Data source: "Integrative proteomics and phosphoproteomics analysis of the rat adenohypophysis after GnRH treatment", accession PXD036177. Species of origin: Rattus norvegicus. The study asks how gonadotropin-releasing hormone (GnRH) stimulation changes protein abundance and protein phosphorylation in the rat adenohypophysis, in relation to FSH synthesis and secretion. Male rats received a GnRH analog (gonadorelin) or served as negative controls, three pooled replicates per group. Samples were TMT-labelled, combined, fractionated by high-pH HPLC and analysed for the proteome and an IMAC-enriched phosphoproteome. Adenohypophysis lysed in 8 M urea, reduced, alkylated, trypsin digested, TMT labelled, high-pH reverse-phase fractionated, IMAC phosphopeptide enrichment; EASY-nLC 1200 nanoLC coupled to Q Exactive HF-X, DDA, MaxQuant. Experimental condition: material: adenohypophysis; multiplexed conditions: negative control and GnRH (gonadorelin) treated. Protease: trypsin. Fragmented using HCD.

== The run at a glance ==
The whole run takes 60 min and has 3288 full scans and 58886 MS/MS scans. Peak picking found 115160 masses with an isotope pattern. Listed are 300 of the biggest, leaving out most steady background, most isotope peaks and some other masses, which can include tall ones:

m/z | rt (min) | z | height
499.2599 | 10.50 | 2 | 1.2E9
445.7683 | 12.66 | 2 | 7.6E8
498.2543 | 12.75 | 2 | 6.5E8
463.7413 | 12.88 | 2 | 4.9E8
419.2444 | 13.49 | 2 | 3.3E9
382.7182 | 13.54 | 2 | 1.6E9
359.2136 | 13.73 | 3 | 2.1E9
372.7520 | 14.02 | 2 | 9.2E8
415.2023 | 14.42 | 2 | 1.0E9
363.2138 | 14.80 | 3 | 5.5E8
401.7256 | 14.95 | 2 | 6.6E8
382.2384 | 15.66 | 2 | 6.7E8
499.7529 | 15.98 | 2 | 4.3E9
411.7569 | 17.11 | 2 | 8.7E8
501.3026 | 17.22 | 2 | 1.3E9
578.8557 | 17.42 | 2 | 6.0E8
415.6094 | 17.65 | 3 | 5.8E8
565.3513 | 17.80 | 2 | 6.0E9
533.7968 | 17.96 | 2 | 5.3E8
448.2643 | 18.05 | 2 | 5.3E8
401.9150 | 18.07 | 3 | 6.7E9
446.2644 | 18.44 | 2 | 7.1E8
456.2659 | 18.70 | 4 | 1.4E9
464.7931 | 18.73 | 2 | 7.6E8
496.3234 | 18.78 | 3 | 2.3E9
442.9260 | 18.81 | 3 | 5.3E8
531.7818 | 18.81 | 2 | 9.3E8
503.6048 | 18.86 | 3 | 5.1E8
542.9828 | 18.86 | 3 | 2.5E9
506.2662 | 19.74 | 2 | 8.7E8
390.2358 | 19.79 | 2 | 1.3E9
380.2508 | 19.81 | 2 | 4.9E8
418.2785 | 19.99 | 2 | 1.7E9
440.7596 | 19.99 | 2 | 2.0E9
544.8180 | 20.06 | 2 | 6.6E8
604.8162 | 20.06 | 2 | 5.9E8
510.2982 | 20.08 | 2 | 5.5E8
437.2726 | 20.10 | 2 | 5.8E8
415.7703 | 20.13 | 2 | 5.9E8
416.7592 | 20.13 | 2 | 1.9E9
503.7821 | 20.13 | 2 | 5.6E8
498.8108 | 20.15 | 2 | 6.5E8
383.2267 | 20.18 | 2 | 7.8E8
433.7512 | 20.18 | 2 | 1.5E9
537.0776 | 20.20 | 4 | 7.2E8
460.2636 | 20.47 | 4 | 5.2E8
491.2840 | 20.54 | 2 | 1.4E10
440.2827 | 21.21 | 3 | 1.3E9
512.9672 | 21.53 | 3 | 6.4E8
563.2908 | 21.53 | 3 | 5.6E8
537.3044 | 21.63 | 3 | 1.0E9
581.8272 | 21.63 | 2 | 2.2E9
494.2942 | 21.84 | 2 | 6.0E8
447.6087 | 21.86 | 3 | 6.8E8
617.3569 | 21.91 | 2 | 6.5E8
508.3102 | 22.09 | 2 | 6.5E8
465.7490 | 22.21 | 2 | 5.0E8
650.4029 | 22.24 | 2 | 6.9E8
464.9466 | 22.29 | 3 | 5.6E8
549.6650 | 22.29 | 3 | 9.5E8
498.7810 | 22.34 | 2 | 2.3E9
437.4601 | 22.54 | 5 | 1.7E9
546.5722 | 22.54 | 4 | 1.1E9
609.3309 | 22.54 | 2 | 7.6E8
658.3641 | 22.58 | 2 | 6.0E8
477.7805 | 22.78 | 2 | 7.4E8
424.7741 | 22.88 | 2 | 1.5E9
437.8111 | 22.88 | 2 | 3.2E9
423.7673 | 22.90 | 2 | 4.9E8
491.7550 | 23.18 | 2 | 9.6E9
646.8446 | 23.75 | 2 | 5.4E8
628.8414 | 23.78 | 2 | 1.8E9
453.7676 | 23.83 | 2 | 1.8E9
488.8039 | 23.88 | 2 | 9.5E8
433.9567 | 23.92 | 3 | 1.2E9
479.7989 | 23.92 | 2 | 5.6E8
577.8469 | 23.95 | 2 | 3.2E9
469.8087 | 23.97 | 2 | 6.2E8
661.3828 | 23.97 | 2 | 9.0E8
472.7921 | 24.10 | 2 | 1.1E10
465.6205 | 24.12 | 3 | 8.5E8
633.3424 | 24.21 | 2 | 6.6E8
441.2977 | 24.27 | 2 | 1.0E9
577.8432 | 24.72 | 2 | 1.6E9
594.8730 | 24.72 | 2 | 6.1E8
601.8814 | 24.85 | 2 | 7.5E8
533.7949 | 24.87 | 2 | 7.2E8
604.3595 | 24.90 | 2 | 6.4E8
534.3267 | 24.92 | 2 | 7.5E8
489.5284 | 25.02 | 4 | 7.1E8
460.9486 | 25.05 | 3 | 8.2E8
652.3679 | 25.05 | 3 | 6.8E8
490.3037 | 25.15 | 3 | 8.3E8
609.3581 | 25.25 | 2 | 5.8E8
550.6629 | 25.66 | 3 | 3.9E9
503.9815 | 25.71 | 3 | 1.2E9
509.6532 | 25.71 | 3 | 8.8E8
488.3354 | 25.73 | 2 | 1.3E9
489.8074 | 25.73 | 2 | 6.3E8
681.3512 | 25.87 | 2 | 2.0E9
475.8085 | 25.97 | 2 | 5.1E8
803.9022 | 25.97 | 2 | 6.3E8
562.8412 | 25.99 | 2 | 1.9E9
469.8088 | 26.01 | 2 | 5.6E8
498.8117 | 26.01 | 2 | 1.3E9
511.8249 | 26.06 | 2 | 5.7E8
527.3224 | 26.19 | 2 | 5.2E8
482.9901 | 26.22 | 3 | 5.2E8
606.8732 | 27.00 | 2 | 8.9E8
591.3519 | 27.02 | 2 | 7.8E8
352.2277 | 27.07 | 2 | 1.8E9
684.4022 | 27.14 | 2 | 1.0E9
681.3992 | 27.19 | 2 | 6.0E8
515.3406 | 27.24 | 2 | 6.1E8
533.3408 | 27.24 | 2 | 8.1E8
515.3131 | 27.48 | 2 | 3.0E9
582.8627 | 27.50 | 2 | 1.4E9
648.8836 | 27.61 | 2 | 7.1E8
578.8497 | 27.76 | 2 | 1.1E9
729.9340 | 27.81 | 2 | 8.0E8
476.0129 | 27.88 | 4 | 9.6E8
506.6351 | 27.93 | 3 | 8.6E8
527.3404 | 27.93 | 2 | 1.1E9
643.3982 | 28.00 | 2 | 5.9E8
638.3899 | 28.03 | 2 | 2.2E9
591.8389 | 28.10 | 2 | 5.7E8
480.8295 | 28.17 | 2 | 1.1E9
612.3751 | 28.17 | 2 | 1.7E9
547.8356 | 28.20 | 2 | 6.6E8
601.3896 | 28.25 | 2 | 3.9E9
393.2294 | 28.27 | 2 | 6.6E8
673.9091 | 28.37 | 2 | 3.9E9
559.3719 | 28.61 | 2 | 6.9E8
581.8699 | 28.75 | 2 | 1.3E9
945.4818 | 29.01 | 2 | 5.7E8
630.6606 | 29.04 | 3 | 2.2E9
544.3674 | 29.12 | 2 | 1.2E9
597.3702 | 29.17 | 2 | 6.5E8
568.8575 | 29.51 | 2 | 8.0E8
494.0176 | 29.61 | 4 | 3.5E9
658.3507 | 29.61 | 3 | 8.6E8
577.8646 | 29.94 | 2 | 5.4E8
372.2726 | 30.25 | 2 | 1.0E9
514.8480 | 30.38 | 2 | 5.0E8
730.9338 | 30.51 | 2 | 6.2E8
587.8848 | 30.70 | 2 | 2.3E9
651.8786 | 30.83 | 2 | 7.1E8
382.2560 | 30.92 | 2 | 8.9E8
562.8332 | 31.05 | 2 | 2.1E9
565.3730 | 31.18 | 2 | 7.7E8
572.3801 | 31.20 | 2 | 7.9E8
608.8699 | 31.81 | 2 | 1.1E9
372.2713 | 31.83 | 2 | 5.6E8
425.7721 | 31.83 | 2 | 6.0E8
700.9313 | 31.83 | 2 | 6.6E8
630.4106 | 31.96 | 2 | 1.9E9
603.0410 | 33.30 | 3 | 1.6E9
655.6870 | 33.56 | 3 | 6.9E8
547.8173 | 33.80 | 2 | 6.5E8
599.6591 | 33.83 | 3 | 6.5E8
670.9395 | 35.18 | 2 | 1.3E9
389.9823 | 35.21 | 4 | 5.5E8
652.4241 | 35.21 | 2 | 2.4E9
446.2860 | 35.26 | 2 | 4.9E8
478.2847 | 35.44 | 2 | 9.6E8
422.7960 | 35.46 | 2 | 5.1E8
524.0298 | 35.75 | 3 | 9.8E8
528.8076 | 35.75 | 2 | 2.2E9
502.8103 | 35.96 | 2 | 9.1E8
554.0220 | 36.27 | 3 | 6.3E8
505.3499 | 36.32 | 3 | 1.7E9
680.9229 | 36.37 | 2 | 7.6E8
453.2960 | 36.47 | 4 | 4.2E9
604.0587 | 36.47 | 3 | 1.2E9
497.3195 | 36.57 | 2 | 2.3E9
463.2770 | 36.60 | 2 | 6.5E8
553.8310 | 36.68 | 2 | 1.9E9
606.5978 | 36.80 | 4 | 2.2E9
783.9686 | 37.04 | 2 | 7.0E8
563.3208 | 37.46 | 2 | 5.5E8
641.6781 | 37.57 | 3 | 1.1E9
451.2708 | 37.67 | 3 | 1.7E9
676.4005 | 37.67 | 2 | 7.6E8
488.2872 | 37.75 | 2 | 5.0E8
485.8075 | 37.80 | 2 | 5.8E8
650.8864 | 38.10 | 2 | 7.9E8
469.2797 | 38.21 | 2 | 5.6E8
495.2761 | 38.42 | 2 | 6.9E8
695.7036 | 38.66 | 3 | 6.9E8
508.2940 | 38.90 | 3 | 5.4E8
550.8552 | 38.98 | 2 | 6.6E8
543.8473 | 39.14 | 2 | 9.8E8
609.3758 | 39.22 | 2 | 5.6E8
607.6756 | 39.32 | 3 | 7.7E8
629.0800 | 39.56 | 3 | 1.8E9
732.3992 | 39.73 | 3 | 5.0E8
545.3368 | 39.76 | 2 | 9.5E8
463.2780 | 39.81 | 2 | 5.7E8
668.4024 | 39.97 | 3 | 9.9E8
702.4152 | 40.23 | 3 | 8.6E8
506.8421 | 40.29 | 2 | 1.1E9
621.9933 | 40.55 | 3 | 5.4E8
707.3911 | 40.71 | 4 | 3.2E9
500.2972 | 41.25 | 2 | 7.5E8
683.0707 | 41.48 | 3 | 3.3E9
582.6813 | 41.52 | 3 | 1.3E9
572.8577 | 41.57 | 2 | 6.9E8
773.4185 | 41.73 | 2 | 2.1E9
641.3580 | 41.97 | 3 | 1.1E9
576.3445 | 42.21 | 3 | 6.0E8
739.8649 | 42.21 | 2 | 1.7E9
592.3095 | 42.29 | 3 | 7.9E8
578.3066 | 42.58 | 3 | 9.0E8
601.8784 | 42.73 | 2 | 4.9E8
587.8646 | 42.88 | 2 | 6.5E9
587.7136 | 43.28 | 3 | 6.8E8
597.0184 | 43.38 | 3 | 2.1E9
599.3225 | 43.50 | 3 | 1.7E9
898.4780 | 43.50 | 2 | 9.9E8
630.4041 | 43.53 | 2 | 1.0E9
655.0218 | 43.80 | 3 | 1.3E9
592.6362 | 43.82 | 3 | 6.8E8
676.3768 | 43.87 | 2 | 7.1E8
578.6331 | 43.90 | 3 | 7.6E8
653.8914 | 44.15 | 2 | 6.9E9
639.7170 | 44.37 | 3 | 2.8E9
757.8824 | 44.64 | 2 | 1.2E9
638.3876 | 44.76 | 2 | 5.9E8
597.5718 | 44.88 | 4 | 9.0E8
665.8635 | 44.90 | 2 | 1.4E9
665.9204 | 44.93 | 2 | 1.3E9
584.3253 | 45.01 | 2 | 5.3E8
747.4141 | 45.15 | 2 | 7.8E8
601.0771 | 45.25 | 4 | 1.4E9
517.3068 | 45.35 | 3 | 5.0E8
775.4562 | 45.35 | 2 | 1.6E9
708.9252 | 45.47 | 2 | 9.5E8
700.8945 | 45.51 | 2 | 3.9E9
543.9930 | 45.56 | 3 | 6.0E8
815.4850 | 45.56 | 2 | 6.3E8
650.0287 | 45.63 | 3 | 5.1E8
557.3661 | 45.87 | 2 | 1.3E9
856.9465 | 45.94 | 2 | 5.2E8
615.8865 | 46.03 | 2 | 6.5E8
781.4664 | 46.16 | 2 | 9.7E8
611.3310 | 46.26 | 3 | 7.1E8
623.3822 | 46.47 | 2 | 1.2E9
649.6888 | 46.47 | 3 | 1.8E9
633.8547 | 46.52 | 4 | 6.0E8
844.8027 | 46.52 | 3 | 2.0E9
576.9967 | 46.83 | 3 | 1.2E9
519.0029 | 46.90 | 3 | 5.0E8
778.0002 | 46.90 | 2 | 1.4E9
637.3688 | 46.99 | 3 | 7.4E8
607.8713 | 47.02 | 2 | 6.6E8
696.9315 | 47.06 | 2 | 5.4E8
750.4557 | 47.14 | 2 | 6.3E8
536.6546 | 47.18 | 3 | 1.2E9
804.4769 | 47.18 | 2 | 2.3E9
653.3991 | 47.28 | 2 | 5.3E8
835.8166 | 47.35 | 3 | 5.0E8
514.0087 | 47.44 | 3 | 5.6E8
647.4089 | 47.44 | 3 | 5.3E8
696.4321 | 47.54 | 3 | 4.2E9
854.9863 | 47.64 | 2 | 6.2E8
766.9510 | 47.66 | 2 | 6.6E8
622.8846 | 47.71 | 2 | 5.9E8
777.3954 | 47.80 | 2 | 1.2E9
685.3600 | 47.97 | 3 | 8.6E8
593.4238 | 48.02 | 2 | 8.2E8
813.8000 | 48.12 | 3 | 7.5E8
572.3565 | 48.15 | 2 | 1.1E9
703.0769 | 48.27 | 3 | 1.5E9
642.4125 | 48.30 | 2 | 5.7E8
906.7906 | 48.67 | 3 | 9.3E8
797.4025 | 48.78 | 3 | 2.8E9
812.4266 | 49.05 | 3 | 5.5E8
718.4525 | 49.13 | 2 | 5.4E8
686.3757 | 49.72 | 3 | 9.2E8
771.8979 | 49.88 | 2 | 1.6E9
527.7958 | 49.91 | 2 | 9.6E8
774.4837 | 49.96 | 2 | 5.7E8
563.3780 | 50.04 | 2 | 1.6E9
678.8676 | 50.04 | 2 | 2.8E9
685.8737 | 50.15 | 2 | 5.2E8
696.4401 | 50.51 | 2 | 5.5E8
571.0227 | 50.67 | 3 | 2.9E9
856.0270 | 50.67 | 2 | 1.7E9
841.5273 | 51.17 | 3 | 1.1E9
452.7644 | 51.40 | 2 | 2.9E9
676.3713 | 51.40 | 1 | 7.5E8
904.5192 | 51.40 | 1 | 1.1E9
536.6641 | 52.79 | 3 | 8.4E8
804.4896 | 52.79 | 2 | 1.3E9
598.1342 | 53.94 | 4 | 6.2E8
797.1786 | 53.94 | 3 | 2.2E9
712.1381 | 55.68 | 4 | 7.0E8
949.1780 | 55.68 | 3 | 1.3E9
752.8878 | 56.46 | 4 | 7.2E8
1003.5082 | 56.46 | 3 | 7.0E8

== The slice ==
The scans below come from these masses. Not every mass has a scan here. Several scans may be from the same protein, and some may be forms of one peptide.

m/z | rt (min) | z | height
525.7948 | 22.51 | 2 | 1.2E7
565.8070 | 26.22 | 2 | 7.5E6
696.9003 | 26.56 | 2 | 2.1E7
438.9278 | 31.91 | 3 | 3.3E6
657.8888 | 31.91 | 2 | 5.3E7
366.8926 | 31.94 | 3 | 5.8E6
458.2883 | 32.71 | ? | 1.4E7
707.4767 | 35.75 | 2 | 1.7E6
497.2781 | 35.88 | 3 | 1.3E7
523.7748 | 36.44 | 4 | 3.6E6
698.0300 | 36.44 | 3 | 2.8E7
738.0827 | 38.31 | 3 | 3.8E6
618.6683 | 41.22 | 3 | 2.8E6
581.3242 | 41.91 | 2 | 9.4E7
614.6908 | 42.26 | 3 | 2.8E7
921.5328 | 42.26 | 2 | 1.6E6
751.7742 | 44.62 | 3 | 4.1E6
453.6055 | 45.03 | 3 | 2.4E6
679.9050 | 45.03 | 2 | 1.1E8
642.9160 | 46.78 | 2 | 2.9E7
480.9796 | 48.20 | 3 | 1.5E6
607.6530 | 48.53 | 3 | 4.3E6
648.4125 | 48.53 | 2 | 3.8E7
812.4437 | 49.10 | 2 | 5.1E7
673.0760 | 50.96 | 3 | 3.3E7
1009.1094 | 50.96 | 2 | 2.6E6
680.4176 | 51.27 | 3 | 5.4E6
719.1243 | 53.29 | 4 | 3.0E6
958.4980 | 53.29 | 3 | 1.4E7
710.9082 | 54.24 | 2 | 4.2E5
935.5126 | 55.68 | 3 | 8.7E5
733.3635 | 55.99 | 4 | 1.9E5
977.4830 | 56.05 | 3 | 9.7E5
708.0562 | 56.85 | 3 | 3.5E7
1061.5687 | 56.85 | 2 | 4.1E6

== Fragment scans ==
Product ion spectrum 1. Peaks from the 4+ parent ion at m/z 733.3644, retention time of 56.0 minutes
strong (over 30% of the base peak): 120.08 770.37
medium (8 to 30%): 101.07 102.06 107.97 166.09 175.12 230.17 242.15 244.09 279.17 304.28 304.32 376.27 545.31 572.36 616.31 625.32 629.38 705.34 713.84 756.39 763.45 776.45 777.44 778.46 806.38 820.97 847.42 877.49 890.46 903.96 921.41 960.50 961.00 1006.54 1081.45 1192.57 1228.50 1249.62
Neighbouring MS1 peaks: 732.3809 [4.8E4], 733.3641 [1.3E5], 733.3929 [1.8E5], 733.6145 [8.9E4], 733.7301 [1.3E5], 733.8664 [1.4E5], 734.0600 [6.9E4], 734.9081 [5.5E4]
ID: [TMT6plex]-LQTGFTENEVLQIFC[Carbamidomethyl]DTC[Carbamidomethyl]EAVAR
Conf.: near certain
Source protein: AP2-associated protein kinase 1 (Aak1, A0A8I6A6D5)
Explained peaks:
101.07: imm(Q)
102.06: imm(E)
120.08: imm(F)
175.12: y1
230.17: tag ion
242.15: internal-LQ
244.09: internal-EN
545.31: y5
572.36: b3
629.38: b4
705.34: y6
776.45: b5
806.38: y7
877.49: b6
921.41: y8
1006.54: b7
1081.45: y9
1228.50: y10
1249.62: b9

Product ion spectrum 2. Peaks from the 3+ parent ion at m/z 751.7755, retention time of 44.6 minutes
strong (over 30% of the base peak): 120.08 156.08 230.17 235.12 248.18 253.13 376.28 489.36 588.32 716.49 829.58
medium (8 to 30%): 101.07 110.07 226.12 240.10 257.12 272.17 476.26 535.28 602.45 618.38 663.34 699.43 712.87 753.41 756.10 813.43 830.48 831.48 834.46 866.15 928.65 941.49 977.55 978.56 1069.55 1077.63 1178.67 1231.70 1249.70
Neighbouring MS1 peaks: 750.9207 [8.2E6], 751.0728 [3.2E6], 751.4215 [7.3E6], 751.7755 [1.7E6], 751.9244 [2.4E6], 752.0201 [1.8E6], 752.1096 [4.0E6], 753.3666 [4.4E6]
ID: [TMT6plex]-SPSSPQQQQQVLNILK[TMT6plex]
Conf.: near certain
Source protein: Histone lysine acetyltransferase CREBBP (Crebbp, Q6JHU9)
Explained peaks:
101.07: imm(Q)
230.17: tag ion
376.28: y1
489.36: y2
588.32: b4
602.45: y3
716.49: y4
813.43: b6
829.58: y5
928.65: y6
941.49: b7
1069.55: b8

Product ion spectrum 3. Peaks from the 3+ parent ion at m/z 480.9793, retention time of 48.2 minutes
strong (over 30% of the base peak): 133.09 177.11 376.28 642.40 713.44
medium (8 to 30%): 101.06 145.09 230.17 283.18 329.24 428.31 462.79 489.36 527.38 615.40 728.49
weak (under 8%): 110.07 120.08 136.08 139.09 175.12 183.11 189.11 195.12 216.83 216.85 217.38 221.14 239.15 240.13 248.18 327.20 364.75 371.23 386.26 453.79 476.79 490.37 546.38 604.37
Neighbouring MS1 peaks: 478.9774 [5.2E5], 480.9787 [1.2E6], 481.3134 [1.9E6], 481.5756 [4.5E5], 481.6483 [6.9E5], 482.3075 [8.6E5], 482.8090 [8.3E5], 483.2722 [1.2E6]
ID: [TMT6plex]-VVVDALS[Dehydrated]GLK[TMT6plex]
Conf.: very likely
Source protein: Creatine kinase U-type, mitochondrial (Ckmt1, P25809)
Explained peaks:
183.11: internal-LS[Dehydrated]
230.17: tag ion
240.13: internal-LS[Dehydrated]G
329.24: b1
364.75: y5++
376.28: y1
428.31: b2
489.36: y2
527.38: b3
546.38: y3
615.40: y4
642.40: b4
713.44: b5
728.49: y5

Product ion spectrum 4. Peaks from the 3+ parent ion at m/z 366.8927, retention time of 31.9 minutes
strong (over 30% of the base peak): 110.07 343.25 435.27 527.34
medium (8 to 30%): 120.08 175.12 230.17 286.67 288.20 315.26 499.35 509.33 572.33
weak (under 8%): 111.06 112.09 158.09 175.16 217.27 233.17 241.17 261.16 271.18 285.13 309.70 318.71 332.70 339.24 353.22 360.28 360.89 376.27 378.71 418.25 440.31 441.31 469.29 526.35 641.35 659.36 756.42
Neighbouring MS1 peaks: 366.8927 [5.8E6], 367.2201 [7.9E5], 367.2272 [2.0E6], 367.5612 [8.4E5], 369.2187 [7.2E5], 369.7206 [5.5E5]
ID: [TMT6plex]-LPSHFLR
Conf.: near certain
Source protein: Large ribosomal subunit protein bL28m (Mrpl28, A0A8I6AFT9)
Explained peaks:
110.07: imm(H)
112.09: imm(R-NH3)
120.08: imm(F)
158.09: y1-NH3
175.12: y1
230.17: tag ion
233.17: internal-FL-CO
261.16: internal-FL
271.18: y2-NH3
285.13: internal-HF
286.67: y4++
288.20: y2
315.26: a1
332.70: b4++
343.25: b1
360.89: parent-H2O+++
378.71: y6++
418.25: y3-NH3
435.27: y3
440.31: b2
499.35: a3
509.33: b3-H2O
527.34: b3
572.33: y4
641.35: y5-H2O
659.36: y5
756.42: y6

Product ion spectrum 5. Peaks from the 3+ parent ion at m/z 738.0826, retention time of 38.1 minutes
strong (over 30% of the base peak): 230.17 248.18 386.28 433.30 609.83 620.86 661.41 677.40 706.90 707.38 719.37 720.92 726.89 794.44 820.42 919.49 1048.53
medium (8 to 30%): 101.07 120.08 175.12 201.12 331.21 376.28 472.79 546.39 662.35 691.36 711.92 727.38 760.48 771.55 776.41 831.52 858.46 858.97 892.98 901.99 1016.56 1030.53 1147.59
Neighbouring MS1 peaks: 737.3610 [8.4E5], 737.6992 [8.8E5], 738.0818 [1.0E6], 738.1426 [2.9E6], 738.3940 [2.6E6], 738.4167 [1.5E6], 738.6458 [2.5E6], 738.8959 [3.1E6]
ID: [TMT6plex]-K[TMT6plex]LEN[Deamidated]C[Carbamidomethyl]NYAVDLGK[TMT6plex]
Conf.: very likely
Source protein: Lymphocyte cytosolic protein 1 (Lcp1, A0A8I6G984)
Explained peaks:
230.17: tag ion
331.21: y4++
376.28: y1
433.30: y2
472.79: b4++
546.39: y3
609.83: b6++
661.41: y4
691.36: b7++
726.89: b8++
760.48: y5
776.41: b9++
831.52: y6

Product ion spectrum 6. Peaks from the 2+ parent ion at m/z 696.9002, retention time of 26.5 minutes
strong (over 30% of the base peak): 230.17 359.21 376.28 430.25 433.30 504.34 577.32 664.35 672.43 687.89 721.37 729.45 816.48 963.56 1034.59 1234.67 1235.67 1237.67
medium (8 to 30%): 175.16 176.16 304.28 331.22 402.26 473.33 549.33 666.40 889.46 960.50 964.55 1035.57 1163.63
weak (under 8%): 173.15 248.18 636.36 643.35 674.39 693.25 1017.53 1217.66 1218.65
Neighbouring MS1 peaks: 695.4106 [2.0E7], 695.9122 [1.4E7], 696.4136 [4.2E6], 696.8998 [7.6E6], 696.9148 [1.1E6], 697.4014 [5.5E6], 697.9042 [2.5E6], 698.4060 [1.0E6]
ID: [TMT6plex]-EAFSGPAAGK[TMT6plex]
Conf.: near certain
Source protein: AP2-associated protein kinase 1 (Aak1, A0A8I6A6D5)
Explained peaks:
230.17: tag ion
331.22: a1
359.21: b1
376.28: y1
402.26: a2
430.25: b2
433.30: y2
504.34: y3
549.33: a3
577.32: b3
636.36: a4
664.35: b4
672.43: y5
687.89: parent-H2O++
721.37: b5
729.45: y6
816.48: y7
889.46: b7
960.50: b8
963.56: y8
1017.53: b9
1034.59: y9

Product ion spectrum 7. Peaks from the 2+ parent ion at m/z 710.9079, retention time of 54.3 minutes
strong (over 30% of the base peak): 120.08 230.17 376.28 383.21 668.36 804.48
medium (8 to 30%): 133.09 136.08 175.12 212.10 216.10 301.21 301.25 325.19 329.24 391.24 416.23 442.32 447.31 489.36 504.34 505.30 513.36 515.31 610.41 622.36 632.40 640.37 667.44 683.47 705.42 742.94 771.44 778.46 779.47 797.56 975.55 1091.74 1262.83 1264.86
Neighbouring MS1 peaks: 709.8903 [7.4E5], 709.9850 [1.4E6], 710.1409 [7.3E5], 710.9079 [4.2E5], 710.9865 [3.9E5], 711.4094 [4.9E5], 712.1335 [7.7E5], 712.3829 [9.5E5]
ID: no peptide assigned

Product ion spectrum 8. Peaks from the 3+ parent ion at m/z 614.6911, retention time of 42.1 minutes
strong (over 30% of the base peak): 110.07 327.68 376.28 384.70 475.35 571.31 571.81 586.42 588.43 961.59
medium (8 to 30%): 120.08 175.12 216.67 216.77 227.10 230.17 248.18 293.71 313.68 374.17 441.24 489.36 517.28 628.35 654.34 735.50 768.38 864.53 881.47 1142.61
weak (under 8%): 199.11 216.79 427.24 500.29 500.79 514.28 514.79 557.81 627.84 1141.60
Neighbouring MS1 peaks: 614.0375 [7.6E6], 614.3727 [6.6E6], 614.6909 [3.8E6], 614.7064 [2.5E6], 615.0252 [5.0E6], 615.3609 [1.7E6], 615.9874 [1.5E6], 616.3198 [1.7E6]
ID: [TMT6plex]-DTAHNLPEFIVK[TMT6plex]
Conf.: near certain
Source protein: Plexin-B2 (Plxnb2, A6K7K6)
Explained peaks:
110.07: imm(H)
120.08: imm(F)
199.11: internal-PE-CO
227.10: internal-PE
230.17: tag ion
327.68: b4++
374.17: internal-PEF
376.28: y1
384.70: b5++
441.24: b6++
475.35: y2
517.28: b3
588.43: y3
654.34: b4
735.50: y4
768.38: b5
864.53: y5
881.47: b6
961.59: y6

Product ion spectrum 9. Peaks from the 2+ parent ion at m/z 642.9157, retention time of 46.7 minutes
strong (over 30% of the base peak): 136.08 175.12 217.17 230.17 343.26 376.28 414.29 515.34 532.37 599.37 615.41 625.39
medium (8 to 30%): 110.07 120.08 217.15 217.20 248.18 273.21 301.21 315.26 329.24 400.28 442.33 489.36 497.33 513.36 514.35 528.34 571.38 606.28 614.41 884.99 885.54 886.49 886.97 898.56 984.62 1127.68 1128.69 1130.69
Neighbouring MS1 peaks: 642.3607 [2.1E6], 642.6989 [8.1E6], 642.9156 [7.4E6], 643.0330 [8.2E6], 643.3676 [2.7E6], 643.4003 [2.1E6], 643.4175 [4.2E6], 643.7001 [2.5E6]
ID: [TMT6plex]-AVQLGSLLVR
Conf.: likely
Source protein: Constitutive coactivator of peroxisome proliferator-activated receptor gamma (Fam120b, A0A0G2K8J8), if the peptide is right
Explained peaks:
175.12: y1
230.17: tag ion
273.21: a1
301.21: b1
400.28: b2
528.34: b3
898.56: b7
984.62: y9

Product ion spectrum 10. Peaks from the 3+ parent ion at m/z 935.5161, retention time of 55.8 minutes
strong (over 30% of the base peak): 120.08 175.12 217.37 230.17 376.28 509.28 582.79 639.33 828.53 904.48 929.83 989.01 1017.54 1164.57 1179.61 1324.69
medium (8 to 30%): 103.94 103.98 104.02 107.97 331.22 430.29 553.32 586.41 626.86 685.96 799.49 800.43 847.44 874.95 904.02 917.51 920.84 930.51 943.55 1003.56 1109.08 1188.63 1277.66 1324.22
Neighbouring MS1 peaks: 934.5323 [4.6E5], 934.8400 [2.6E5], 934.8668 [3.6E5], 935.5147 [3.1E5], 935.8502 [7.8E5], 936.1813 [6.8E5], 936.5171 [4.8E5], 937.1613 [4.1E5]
ID: [TMT6plex]-TVASPDVTVEAAVEQIDIGGVTLLR, carrying a sodium ion in place of a proton (+21.982 Da) at an undetermined site
Conf.: toss-up
Source protein: Bifunctional purine biosynthesis protein ATIC (Atic, O35567), if the peptide is right
Explained peaks:
175.12: y1
230.17: tag ion
331.22: b1
430.29: b2
800.43: b6
828.53: y8
929.83: parent-NH3+++
943.55: y9
1109.08: y21++
1179.61: y23-NH3++

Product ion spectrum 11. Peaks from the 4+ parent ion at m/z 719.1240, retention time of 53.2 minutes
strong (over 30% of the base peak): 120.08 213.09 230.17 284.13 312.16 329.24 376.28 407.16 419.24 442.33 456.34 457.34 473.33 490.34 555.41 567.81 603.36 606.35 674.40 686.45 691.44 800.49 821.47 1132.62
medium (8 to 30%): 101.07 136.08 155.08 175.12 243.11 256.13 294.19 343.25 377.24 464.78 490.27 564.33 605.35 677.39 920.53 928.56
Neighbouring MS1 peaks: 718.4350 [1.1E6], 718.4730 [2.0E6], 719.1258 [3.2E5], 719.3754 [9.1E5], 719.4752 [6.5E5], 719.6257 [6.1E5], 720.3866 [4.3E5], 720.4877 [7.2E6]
ID: [TMT6plex]-FLPVNQQASEDPGEPDVFAIAPFR
Conf.: near certain
Source protein: AP2-associated protein kinase 1 (Aak1, A0A8I6A6D5)
Explained peaks:
101.07: imm(Q)
120.08: imm(F)
175.12: y1
230.17: tag ion
284.13: internal-PGE
312.16: internal-PDV
377.24: b1
419.24: y3
603.36: y5
674.40: y6
686.45: b4
800.49: b5
821.47: y7
920.53: y8
1132.62: y10

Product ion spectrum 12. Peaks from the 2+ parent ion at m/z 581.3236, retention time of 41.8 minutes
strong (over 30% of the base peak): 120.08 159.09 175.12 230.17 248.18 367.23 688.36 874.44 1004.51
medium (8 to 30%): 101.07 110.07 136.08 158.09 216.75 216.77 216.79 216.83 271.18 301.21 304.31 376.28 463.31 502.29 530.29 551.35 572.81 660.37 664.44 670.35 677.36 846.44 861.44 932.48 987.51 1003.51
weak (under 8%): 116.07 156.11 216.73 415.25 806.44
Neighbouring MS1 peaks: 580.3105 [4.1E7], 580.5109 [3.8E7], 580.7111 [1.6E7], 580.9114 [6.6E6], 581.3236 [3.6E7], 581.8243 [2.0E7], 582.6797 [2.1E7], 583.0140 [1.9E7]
ID: [TMT6plex]-ANSWWLR
Conf.: near certain
Source protein: Bifunctional purine biosynthesis protein ATIC (Atic, O35567)
Explained peaks:
158.09: y1-NH3
159.09: imm(W)
175.12: y1
230.17: tag ion
271.18: y2-NH3
301.21: b1
415.25: b2
502.29: b3
572.81: parent-NH3++
660.37: y4
670.35: b4-H2O
688.36: b4
846.44: a5
861.44: y6
874.44: b5
987.51: b6

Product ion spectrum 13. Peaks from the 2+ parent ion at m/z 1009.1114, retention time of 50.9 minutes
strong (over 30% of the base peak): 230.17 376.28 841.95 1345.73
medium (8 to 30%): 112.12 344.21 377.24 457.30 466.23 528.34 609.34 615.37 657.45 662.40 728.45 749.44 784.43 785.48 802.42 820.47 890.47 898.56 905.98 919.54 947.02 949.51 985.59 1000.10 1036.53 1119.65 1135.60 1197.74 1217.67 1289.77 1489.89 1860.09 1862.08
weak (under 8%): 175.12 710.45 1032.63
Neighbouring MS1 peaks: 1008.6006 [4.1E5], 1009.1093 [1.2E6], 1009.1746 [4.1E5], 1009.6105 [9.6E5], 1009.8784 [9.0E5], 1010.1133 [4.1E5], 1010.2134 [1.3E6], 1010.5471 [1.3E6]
ID: [TMT6plex]-NLASLGLSLVASGGTAK[TMT6plex]
Conf.: near certain
Source protein: Bifunctional purine biosynthesis protein ATIC (Atic, O35567)
Explained peaks:
230.17: tag ion
344.21: b1
376.28: y1
457.30: b2
528.34: b3
615.37: b4
662.40: y5
710.45: b5-H2O
728.45: b5
749.44: y6
785.48: b6
820.47: y7
898.56: b7
919.54: y8
985.59: b8
1000.10: parent-H2O++
1032.63: y9
1119.65: y10
1197.74: b10
1289.77: y12
1489.89: y14
Apparently also in the isolation window: [TMT6plex]-FASVRLPGC[Carbamidomethyl]PPGVDPIVSFPVALSC[Carbamidomethyl]R/3 at m/z 1009.88, with y1 175.12, y7 802.42, y9 1036.53, y10 1135.60, b9 1217.67, y12 1345.73

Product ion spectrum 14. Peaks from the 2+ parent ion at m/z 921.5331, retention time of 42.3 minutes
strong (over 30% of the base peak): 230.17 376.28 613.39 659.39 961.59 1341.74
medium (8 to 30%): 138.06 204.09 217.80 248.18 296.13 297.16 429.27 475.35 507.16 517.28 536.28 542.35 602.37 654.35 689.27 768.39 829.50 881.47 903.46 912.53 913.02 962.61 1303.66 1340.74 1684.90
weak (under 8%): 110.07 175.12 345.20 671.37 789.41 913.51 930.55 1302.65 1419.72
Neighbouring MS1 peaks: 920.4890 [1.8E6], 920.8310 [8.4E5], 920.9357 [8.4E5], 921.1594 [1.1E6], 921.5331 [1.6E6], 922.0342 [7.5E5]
Same neutral mass as scan 8, in a different charge state and at about the same time. The peaks in common include that scan's b3, b4, b5, b6, y1, y2 and y6.
ID: [TMT6plex]-DTAHNLPEFIVK[TMT6plex]
Conf.: near certain
Source protein: Plexin-B2 (Plxnb2, A6K7K6)
Explained peaks:
110.07: imm(H)
230.17: tag ion
345.20: b1
376.28: y1
475.35: y2
517.28: b3
654.35: b4
768.39: b5
881.47: b6
912.53: parent-H2O++
913.02: parent-NH3++
961.59: y6

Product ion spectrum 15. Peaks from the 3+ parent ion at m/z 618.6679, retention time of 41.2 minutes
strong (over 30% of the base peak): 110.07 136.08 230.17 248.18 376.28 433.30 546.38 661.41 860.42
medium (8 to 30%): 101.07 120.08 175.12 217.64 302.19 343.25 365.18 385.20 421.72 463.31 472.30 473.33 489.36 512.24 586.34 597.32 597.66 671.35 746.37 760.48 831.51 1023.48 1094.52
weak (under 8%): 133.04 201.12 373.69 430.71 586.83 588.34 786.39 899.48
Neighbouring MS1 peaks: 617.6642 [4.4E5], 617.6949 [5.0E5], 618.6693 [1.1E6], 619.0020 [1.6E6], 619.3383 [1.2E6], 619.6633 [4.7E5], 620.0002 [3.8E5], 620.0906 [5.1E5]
Compared with scan 5, this peptide measures about 358.24 Da lighter. The peaks in common include that scan's y1, y2, y3, y4, y5 and y6.
ID: [TMT6plex]-LENC[Carbamidomethyl]NYAVDLGK[TMT6plex]
Conf.: near certain
Source protein: Lymphocyte cytosolic protein 1 (Lcp1, A0A8I6G984)
Explained peaks:
133.04: imm(C(cam))
136.08: imm(Y)
230.17: tag ion
343.25: b1
376.28: y1
433.30: y2
472.30: b2
546.38: y3
586.34: b3
661.41: y4
746.37: b4
760.48: y5
831.51: y6
860.42: b5
1023.48: b6
1094.52: b7

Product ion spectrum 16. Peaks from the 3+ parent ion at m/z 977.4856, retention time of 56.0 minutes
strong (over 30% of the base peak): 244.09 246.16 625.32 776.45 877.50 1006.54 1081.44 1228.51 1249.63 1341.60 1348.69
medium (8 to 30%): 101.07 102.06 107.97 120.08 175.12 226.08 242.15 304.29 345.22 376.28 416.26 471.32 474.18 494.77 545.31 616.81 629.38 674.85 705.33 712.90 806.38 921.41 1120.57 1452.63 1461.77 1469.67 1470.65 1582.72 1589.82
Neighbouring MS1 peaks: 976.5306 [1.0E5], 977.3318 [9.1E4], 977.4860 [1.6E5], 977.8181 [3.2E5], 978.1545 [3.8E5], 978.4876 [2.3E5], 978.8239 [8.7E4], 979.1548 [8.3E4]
The same neutral mass as scan 1, at another charge and at about the same time. Recurring here: scan 1's b9, y1, y5, y6, y7, y8, y9 and y10.
ID: [TMT6plex]-LQTGFTENEVLQIFC[Carbamidomethyl]DTC[Carbamidomethyl]EAVAR
Conf.: near certain
Source protein: AP2-associated protein kinase 1 (Aak1, A0A8I6A6D5)
Explained peaks:
101.07: imm(Q)
102.06: imm(E)
120.08: imm(F)
175.12: y1
226.08: internal-EN-H2O
242.15: internal-LQ
244.09: internal-EN
246.16: y2
345.22: y3
416.26: y4
471.32: b2
474.18: internal-TENE
545.31: y5
629.38: b4
705.33: y6
776.45: b5
806.38: y7
877.50: b6
921.41: y8
1006.54: b7
1081.44: y9
1120.57: b8
1228.51: y10
1249.63: b9
1341.60: y11
1348.69: b10
1452.63: y12-NH3
1461.77: b11
1469.67: y12
1582.72: y13
1589.82: b12

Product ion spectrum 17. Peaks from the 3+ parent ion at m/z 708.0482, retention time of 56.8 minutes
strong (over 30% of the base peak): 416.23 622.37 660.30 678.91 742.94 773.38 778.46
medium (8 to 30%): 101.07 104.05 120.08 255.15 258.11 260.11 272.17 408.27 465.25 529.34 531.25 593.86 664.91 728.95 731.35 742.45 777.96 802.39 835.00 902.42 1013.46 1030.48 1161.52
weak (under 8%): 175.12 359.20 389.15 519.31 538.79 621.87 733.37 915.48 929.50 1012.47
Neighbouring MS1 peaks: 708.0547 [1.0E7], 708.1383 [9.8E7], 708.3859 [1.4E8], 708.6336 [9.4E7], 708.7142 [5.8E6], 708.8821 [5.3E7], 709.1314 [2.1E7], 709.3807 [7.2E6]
ID: [TMT6plex]-ETC[Carbamidomethyl]LITFLLAGIEC[Carbamidomethyl]PR
Conf.: very likely
Source protein: Staphylococcal nuclease domain-containing protein 1 (Snd1, Q66X93)
Explained peaks:
120.08: imm(F)
175.12: y1
255.15: y2-NH3
272.17: y2
731.35: y6
733.37: b4
802.39: y7
915.48: y8
929.50: b6-H2O
Apparently also in the isolation window: [TMT6plex]-LK[TMT6plex]DLEEGIQALMQELEDGSPR/4 at m/z 708.14, with y3 359.20, y4 416.23, y5 531.25, y6 660.30, y7 773.38, y8 902.42, y9 1030.48, y10 1161.52

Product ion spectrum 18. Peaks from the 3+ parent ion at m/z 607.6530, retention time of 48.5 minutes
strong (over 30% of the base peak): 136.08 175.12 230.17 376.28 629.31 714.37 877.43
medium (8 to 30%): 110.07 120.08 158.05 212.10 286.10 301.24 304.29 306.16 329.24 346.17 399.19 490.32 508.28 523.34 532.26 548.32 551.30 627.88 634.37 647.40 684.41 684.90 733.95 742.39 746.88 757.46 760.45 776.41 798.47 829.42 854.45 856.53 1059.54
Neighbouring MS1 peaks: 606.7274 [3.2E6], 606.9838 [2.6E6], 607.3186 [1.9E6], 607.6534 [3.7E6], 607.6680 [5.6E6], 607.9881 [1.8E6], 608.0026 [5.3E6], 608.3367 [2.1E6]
ID: none found
A peptide near this m/z would explain some peaks: [TMT6plex]-FSSYYLSLPPEMR/3 at m/z 606.98, with y1 175.12, y2 306.16, y4 532.26, b3 551.30, y5 629.31, b4 714.37, y6 742.39, b5 877.43

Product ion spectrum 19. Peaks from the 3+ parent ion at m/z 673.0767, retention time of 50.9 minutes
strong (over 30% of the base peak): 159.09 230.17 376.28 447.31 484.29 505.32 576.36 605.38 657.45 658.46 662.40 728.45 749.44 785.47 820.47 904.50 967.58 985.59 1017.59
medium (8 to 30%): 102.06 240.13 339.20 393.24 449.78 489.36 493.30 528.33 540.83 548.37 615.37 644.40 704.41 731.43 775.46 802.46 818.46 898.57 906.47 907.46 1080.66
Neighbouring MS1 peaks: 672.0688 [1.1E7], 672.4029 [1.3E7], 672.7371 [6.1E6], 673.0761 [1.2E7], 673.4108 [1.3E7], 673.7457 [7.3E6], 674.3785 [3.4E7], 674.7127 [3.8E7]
The same neutral mass as scan 13, at another charge and at about the same time. Recurring here: scan 13's b5, b6, b7, b8, y1, y5, y6 and y7.
ID: [TMT6plex]-NLASLGLSLVASGGTAK[TMT6plex]
Conf.: near certain
Source protein: Bifunctional purine biosynthesis protein ATIC (Atic, O35567)
Explained peaks:
230.17: tag ion
376.28: y1
447.31: y2
528.33: b3
548.37: y3
605.38: y4
615.37: b4
644.40: y5-H2O
662.40: y5
728.45: b5
731.43: y6-H2O
749.44: y6
785.47: b6
802.46: y7-H2O
820.47: y7
898.57: b7
967.58: b8-H2O
985.59: b8
1080.66: b9-H2O

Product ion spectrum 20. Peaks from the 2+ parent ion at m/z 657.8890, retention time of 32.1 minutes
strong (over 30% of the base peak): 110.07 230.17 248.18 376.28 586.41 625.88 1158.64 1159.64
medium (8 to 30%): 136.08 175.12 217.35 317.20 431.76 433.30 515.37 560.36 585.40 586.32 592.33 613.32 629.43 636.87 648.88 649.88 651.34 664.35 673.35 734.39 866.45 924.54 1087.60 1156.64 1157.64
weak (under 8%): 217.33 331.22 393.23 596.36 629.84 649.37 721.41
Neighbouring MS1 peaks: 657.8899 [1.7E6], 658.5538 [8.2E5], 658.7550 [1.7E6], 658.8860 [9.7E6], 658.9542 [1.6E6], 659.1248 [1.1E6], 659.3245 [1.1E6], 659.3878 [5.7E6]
ID: [TMT6plex]-SSSITSFK[TMT6plex]
Conf.: very likely
Source protein: Lymphocyte cytosolic protein 1 (Lcp1, A0A8I6G984)
Explained peaks:
230.17: tag ion
317.20: b1
376.28: y1
648.88: parent-H2O++
649.37: parent-NH3++

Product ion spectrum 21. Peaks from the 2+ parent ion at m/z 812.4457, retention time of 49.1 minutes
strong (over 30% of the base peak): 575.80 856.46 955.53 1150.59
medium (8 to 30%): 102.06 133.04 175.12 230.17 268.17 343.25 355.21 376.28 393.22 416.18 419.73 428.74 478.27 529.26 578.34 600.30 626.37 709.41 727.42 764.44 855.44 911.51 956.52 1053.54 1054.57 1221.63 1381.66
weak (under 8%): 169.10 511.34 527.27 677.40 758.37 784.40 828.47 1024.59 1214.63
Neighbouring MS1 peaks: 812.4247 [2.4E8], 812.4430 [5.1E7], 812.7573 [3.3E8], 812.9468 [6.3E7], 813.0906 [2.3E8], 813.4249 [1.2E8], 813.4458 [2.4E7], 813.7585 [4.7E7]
ID: [Acetyl]-ASSQLALFSVSDK[TMT6plex]
Conf.: near certain
Source protein: Bifunctional purine biosynthesis protein ATIC (Atic, O35567)
Explained peaks:
230.17: tag ion
376.28: y1
416.18: b4
529.26: b5
578.34: y3
600.30: b6
677.40: y4
764.44: y5
911.51: y6
1024.59: y7
Apparently also in the isolation window: [TMT6plex]-LPADTEVVC[Carbamidomethyl]APPTAYIDFAR/3 at m/z 812.42, with y1 175.12, y3 393.22, b3 511.34, b4 626.37, b5 727.42, y6 784.40, b6 856.46, b7 955.53, y9 1053.54, y10 1150.59, b9 1214.63, y11 1221.63, y12 1381.66

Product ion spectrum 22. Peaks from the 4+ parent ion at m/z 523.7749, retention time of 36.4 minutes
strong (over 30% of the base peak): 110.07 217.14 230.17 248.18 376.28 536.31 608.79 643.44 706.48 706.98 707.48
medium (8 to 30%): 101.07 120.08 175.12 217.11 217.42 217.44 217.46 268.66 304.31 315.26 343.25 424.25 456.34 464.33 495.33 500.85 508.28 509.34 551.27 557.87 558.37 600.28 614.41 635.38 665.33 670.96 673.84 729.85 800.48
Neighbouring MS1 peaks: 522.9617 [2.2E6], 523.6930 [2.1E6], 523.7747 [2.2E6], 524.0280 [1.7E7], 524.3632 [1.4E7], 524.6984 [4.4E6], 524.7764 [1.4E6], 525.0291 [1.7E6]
ID: [TMT6plex]-MFVNNEHDLQVC[Carbamidomethyl]K[TMT6plex]
Conf.: near certain
Source protein: AP2-associated protein kinase 1 (Aak1, A0A8I6A6D5)
Explained peaks:
101.07: imm(Q)
110.07: imm(H)
120.08: imm(F)
230.17: tag ion
268.66: y2++
376.28: y1
508.28: b2
536.31: y2
551.27: b7++
608.79: b8++
635.38: y3
665.33: b9++

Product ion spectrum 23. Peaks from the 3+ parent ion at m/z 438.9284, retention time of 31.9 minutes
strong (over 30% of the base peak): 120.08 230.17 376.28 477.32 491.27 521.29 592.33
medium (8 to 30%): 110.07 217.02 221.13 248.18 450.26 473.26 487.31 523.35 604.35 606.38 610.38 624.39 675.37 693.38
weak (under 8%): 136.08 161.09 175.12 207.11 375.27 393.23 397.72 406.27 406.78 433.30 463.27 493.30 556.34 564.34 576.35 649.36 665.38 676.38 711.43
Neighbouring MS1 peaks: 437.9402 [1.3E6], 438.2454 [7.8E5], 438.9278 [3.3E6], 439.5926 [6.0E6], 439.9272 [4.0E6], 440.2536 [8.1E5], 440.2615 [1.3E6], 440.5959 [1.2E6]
ID: [TMT6plex]-SSSITSFK[TMT6plex]
Conf.: near certain
Source protein: Lymphocyte cytosolic protein 1 (Lcp1, A0A8I6G984)
Explained peaks:
120.08: imm(F)
230.17: tag ion
376.28: y1
463.27: a3
473.26: b3-H2O
491.27: b3
523.35: y2
576.35: a4
604.35: b4
610.38: y3
711.43: y4
Apparently also in the isolation window: [TMT6plex]-YGAATFTK[TMT6plex]/3 at m/z 439.59, with b2 450.26, y2 477.32, b3 521.29, b4 592.33, y3 624.39, b5 693.38

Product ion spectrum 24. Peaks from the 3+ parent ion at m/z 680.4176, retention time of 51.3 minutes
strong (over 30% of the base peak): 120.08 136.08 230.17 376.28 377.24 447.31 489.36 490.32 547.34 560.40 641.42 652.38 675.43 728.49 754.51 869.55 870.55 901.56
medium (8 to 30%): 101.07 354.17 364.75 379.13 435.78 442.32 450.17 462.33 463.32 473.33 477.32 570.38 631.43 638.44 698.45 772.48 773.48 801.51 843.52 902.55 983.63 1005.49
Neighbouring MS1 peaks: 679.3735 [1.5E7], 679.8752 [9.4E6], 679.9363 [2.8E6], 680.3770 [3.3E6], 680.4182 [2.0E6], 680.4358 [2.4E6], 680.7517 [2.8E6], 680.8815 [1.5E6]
ID: [TMT6plex]-LVQAIFPTPDPAALK[TMT6plex]
Conf.: near certain
Source protein: Histone lysine acetyltransferase CREBBP (Crebbp, Q6JHU9)
Explained peaks:
101.07: imm(Q)
120.08: imm(F)
230.17: tag ion
364.75: y5++
376.28: y1
442.32: b2
489.36: y2
560.40: y3
570.38: b3
631.43: y4
641.42: b4
728.49: y5
754.51: b5
843.52: y6
901.56: b6

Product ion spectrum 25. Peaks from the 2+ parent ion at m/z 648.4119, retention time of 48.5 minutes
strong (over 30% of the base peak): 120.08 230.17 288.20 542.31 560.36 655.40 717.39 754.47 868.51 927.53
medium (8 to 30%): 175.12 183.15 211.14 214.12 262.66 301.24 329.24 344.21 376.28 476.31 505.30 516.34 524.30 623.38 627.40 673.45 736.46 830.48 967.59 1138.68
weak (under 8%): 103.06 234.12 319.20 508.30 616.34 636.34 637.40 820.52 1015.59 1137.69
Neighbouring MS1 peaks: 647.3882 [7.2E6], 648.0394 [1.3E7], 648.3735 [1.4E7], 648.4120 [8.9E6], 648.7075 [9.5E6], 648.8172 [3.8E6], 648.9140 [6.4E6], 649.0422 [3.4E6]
ID: [TMT6plex]-VFFLPSK[TMT6plex]
Conf.: near certain
Source protein: Plexin-B2 (Plxnb2, A6K7K6)
Explained peaks:
120.08: imm(F)
230.17: tag ion
301.24: a1
329.24: b1
376.28: y1
476.31: b2
560.36: y3
623.38: b3
673.45: y4
736.46: b4
820.52: y5
967.59: y6
Apparently also in the isolation window: [TMT6plex]-NPTIVNFPITNVDLR/3 at m/z 648.04, with y1 175.12, y2 288.20, b3 542.31, y5 616.34, b4 655.40, y6 717.39, b5 754.47, y7 830.48, b6 868.51, y8 927.53, b7 1015.59

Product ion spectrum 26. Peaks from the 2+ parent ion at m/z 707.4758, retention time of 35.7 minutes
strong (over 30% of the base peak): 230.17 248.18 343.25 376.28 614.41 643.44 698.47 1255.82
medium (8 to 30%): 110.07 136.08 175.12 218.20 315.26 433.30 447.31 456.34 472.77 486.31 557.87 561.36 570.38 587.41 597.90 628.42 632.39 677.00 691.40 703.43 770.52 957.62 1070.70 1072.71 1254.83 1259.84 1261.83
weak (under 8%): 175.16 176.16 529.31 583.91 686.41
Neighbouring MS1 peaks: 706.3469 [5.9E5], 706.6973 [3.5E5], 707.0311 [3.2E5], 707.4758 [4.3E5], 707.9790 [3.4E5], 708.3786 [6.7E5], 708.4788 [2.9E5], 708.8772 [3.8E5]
ID: [TMT6plex]-LLSARPGLK[TMT6plex] selected as M+1
Conf.: near certain
Source protein: Creatine kinase U-type, mitochondrial (Ckmt1, P25809)
Explained peaks:
230.17: tag ion
315.26: a1
343.25: b1
376.28: y1
456.34: b2
614.41: b4
643.44: y4
698.47: parent-NH3++
770.52: b5
957.62: y7
1070.70: y8

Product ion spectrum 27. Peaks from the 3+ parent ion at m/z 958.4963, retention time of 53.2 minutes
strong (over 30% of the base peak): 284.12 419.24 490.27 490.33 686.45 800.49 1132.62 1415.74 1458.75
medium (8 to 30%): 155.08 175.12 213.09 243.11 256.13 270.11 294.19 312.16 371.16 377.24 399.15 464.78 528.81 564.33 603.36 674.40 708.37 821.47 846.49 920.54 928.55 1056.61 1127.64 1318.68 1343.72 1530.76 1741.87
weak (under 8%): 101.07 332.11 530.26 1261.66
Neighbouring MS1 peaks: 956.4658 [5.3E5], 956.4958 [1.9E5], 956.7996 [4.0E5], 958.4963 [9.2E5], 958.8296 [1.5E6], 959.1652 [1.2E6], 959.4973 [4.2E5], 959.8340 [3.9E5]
The same neutral mass as scan 11, in a different charge state and at about the same time. Recurring here: that scan's b5, y1, y3, y5, y6, y7, y8 and y10.
ID: [TMT6plex]-FLPVNQQASEDPGEPDVFAIAPFR
Conf.: near certain
Source protein: AP2-associated protein kinase 1 (Aak1, A0A8I6A6D5)
Explained peaks:
101.07: imm(Q)
155.08: internal-PG
175.12: y1
213.09: internal-DP
243.11: internal-NQ
270.11: internal-DPG
284.12: internal-PGE
312.16: internal-PDV
332.11: internal-SED
377.24: b1
399.15: internal-EDPG
419.24: y3
490.33: b2
530.26: internal-PDVFA
603.36: y5
674.40: y6
686.45: b4
708.37: y13++
800.49: b5
821.47: y7
920.54: y8
928.55: b6
1056.61: b7
1127.64: b8
1132.62: y10
1261.66: y11
1318.68: y12
1343.72: b10
1415.74: y13
1458.75: b11
1530.76: y14
1741.87: b14

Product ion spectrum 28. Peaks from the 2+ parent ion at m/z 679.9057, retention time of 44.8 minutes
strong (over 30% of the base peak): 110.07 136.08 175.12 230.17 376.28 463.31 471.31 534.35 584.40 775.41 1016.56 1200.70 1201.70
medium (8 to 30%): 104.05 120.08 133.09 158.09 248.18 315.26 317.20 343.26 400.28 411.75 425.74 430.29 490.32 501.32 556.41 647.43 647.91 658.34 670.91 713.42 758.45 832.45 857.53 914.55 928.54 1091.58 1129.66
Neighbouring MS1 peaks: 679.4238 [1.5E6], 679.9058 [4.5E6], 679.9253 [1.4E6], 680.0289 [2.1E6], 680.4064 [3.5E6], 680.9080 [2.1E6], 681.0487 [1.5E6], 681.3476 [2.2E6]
ID: [TMT6plex]-LGALPPAFSTR
Conf.: near certain
Source protein: Staphylococcal nuclease domain-containing protein 1 (Snd1, Q66X93)
Explained peaks:
120.08: imm(F)
158.09: y1-NH3
175.12: y1
230.17: tag ion
315.26: a1
343.26: b1
400.28: b2
471.31: b3
556.41: a4
584.40: b4
775.41: y7
1016.56: y10

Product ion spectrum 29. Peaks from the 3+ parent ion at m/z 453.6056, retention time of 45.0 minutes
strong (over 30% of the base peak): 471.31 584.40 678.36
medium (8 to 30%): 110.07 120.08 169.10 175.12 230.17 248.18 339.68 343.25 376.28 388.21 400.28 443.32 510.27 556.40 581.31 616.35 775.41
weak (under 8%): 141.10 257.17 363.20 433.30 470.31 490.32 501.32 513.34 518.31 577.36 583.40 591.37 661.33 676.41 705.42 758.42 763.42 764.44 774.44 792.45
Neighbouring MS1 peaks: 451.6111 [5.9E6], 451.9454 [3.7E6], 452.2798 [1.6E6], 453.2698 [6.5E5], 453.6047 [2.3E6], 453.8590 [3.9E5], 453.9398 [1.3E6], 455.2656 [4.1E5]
The same neutral mass as scan 28, in a different charge state and at about the same time. The peaks in common include that scan's b1, b2, b3, b4, y1 and y7.
ID: [TMT6plex]-LGALPPAFSTR
Conf.: near certain
Source protein: Staphylococcal nuclease domain-containing protein 1 (Snd1, Q66X93)
Explained peaks:
120.08: imm(F)
141.10: internal-PA-CO
169.10: internal-PA
175.12: y1
230.17: tag ion
339.68: y6++
343.25: b1
363.20: y3
388.21: y7++
400.28: b2
443.32: a3
471.31: b3
510.27: y4
556.40: a4
581.31: y5
584.40: b4
661.33: y6-NH3
678.36: y6
775.41: y7

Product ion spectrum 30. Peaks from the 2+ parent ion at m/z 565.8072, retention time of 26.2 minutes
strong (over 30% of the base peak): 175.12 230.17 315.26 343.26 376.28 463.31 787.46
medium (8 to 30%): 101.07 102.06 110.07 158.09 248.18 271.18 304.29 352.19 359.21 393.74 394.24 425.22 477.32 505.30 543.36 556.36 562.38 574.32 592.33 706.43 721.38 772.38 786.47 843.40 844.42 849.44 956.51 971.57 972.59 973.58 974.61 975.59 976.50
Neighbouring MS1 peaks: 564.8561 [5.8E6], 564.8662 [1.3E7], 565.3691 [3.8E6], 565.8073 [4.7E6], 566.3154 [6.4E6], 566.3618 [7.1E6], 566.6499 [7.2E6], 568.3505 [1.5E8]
ID: [TMT6plex]-EYYSALR
Conf.: very likely
Source protein: Constitutive coactivator of peroxisome proliferator-activated receptor gamma (Fam120b, A0A0G2K8J8)
Explained peaks:
102.06: imm(E)
158.09: y1-NH3
175.12: y1
230.17: tag ion
271.18: y2-NH3
359.21: b1
772.38: b4
843.40: b5
956.51: b6
Apparently also in the isolation window: [TMT6plex]-FQSEQAAGSVSK[TMT6plex]/3 at m/z 566.31, with y1 376.28, y2 463.31, b2 505.30, y3 562.38, b3 592.33, y5 706.43, b4 721.38, b5 849.44

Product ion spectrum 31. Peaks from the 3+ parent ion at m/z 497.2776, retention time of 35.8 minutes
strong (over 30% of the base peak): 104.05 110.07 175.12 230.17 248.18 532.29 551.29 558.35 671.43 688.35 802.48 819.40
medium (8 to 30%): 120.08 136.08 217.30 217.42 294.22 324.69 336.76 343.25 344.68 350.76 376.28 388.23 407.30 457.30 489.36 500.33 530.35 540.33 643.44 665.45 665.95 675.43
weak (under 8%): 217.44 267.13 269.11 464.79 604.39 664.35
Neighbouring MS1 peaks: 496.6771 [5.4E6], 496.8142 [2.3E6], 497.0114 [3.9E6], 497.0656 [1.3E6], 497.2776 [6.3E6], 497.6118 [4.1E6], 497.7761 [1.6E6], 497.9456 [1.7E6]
ID: [TMT6plex]-INTLMHYNVR
Conf.: near certain
Source protein: Plexin-B2 (Plxnb2, A6K7K6)
Explained peaks:
104.05: imm(M)
110.07: imm(H)
136.08: imm(Y)
175.12: y1
230.17: tag ion
269.11: internal-MH
343.25: b1
344.68: y5++
388.23: y3
457.30: b2
530.35: a3
540.33: b3-H2O
551.29: y4
558.35: b3
643.44: a4
671.43: b4
688.35: y5
802.48: b5
819.40: y6

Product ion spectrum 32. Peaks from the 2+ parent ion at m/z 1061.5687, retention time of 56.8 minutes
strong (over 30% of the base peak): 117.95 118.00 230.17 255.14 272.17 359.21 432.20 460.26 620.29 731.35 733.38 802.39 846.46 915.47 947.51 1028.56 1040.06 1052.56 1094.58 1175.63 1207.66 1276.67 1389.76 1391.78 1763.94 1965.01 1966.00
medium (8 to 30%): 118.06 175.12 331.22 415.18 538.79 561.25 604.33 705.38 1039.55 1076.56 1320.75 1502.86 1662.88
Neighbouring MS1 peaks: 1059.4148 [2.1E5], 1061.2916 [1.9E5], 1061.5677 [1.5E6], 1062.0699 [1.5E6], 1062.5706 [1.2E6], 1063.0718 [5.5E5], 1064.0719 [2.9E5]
The same neutral mass as scan 17, in a different charge state and at about the same time. Recurring here: scan 17's b4, y1, y2, y6, y7 and y8.
ID: [TMT6plex]-ETC[Carbamidomethyl]LITFLLAGIEC[Carbamidomethyl]PR
Conf.: near certain
Source protein: Staphylococcal nuclease domain-containing protein 1 (Snd1, Q66X93)
Explained peaks:
175.12: y1
230.17: tag ion
255.14: y2-NH3
272.17: y2
331.22: a1
359.21: b1
415.18: y3-NH3
432.20: y3
460.26: b2
561.25: y4
620.29: b3
705.38: a4
731.35: y6
733.38: b4
802.39: y7
846.46: b5
915.47: y8
947.51: b6
1028.56: y9
1052.56: parent-H2O++
1076.56: b7-H2O
1094.58: b7
1175.63: y10
1207.66: b8
1276.67: y11
1320.75: b9
1389.76: y12
1391.78: b10
1502.86: y13
1662.88: y14

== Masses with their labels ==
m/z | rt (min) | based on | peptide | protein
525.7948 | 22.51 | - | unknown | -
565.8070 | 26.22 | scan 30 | [TMT6plex]-EYYSALR | Fam120b
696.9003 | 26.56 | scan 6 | [TMT6plex]-EAFSGPAAGK[TMT6plex] | Aak1
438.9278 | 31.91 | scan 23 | [TMT6plex]-SSSITSFK[TMT6plex] | Lcp1
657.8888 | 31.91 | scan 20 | [TMT6plex]-SSSITSFK[TMT6plex] | Lcp1
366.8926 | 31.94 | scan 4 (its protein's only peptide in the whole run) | [TMT6plex]-LPSHFLR | Mrpl28 (rests on one peptide)
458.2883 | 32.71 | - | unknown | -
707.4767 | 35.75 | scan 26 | [TMT6plex]-LLSARPGLK[TMT6plex] selected as M+1 | Ckmt1
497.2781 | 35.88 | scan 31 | [TMT6plex]-INTLMHYNVR | Plxnb2
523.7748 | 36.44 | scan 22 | [TMT6plex]-MFVNNEHDLQVC[Carbamidomethyl]K[TMT6plex] | Aak1
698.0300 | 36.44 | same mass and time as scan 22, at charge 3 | [TMT6plex]-MFVNNEHDLQVC[Carbamidomethyl]K[TMT6plex] | Aak1
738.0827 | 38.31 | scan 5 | [TMT6plex]-K[TMT6plex]LEN[Deamidated]C[Carbamidomethyl]NYAVDLGK[TMT6plex] | Lcp1
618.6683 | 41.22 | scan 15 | [TMT6plex]-LENC[Carbamidomethyl]NYAVDLGK[TMT6plex] | Lcp1
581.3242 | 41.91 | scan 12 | [TMT6plex]-ANSWWLR | Atic
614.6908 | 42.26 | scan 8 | [TMT6plex]-DTAHNLPEFIVK[TMT6plex] | Plxnb2
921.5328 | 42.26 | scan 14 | [TMT6plex]-DTAHNLPEFIVK[TMT6plex] | Plxnb2
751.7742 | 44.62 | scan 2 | [TMT6plex]-SPSSPQQQQQVLNILK[TMT6plex] | Crebbp
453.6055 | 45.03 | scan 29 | [TMT6plex]-LGALPPAFSTR | Snd1
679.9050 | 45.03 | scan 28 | [TMT6plex]-LGALPPAFSTR | Snd1
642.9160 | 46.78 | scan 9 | [TMT6plex]-AVQLGSLLVR (uncertain) | Fam120b, if the peptide is right
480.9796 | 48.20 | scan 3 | [TMT6plex]-VVVDALS[Dehydrated]GLK[TMT6plex] | Ckmt1
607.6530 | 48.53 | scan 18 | unknown | -
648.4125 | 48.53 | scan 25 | [TMT6plex]-VFFLPSK[TMT6plex] | Plxnb2
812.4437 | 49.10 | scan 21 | [Acetyl]-ASSQLALFSVSDK[TMT6plex] | Atic
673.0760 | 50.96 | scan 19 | [TMT6plex]-NLASLGLSLVASGGTAK[TMT6plex] | Atic
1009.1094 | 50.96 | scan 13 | [TMT6plex]-NLASLGLSLVASGGTAK[TMT6plex] | Atic
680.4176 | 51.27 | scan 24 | [TMT6plex]-LVQAIFPTPDPAALK[TMT6plex] | Crebbp
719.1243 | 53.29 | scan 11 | [TMT6plex]-FLPVNQQASEDPGEPDVFAIAPFR | Aak1
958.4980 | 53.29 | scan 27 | [TMT6plex]-FLPVNQQASEDPGEPDVFAIAPFR | Aak1
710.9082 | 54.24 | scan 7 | unknown | -
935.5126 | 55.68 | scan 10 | [TMT6plex]-TVASPDVTVEAAVEQIDIGGVTLLR with a sodium ion in place of a proton (+21.982 Da) (unlocalised) (only a guess) | Atic, if the peptide is right
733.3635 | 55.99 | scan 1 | [TMT6plex]-LQTGFTENEVLQIFC[Carbamidomethyl]DTC[Carbamidomethyl]EAVAR | Aak1
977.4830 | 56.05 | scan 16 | [TMT6plex]-LQTGFTENEVLQIFC[Carbamidomethyl]DTC[Carbamidomethyl]EAVAR | Aak1
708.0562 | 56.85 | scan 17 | [TMT6plex]-ETC[Carbamidomethyl]LITFLLAGIEC[Carbamidomethyl]PR | Snd1
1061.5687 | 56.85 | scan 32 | [TMT6plex]-ETC[Carbamidomethyl]LITFLLAGIEC[Carbamidomethyl]PR | Snd1

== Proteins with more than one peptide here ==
- Scans 1, 6, 11, 16, 22 and 27: 4 peptides of AP2-associated protein kinase 1 (Aak1, A0A8I6A6D5). These scans cover residues 76-88, 142-164, 1058-1081 and 1219-1228 of its 1305 residues.
- Scans 2 and 24: 2 peptides of Histone lysine acetyltransferase CREBBP (Crebbp, Q6JHU9). These scans cover residues 607-621 and 2077-2092 of its 2442 residues.
- Scans 3 and 26: 2 peptides of Creatine kinase U-type, mitochondrial (Ckmt1, P25809). These scans cover residues 8-16 and 191-200 of its 418 residues.
- Scans 5, 15, 20 and 23: 3 peptides of Lymphocyte cytosolic protein 1 (Lcp1, A0A8I6G984). These scans cover residues 548-560 and 627-634 of its 719 residues.
- Scans 8, 14, 25 and 31: 3 peptides of Plexin-B2 (Plxnb2, A6K7K6). These scans cover residues 1168-1179, 1287-1293 and 1545-1554 of its 1841 residues.
- Scans 12, 13, 19 and 21: 3 peptides of Bifunctional purine biosynthesis protein ATIC (Atic, O35567). These scans cover residues 2-14, 23-39 and 462-468 of its 592 residues. Scan 10 may belong here too.
- Scans 17, 28, 29 and 32: 2 peptides of Staphylococcal nuclease domain-containing protein 1 (Snd1, Q66X93). These scans cover residues 546-561 and 776-786 of its 909 residues.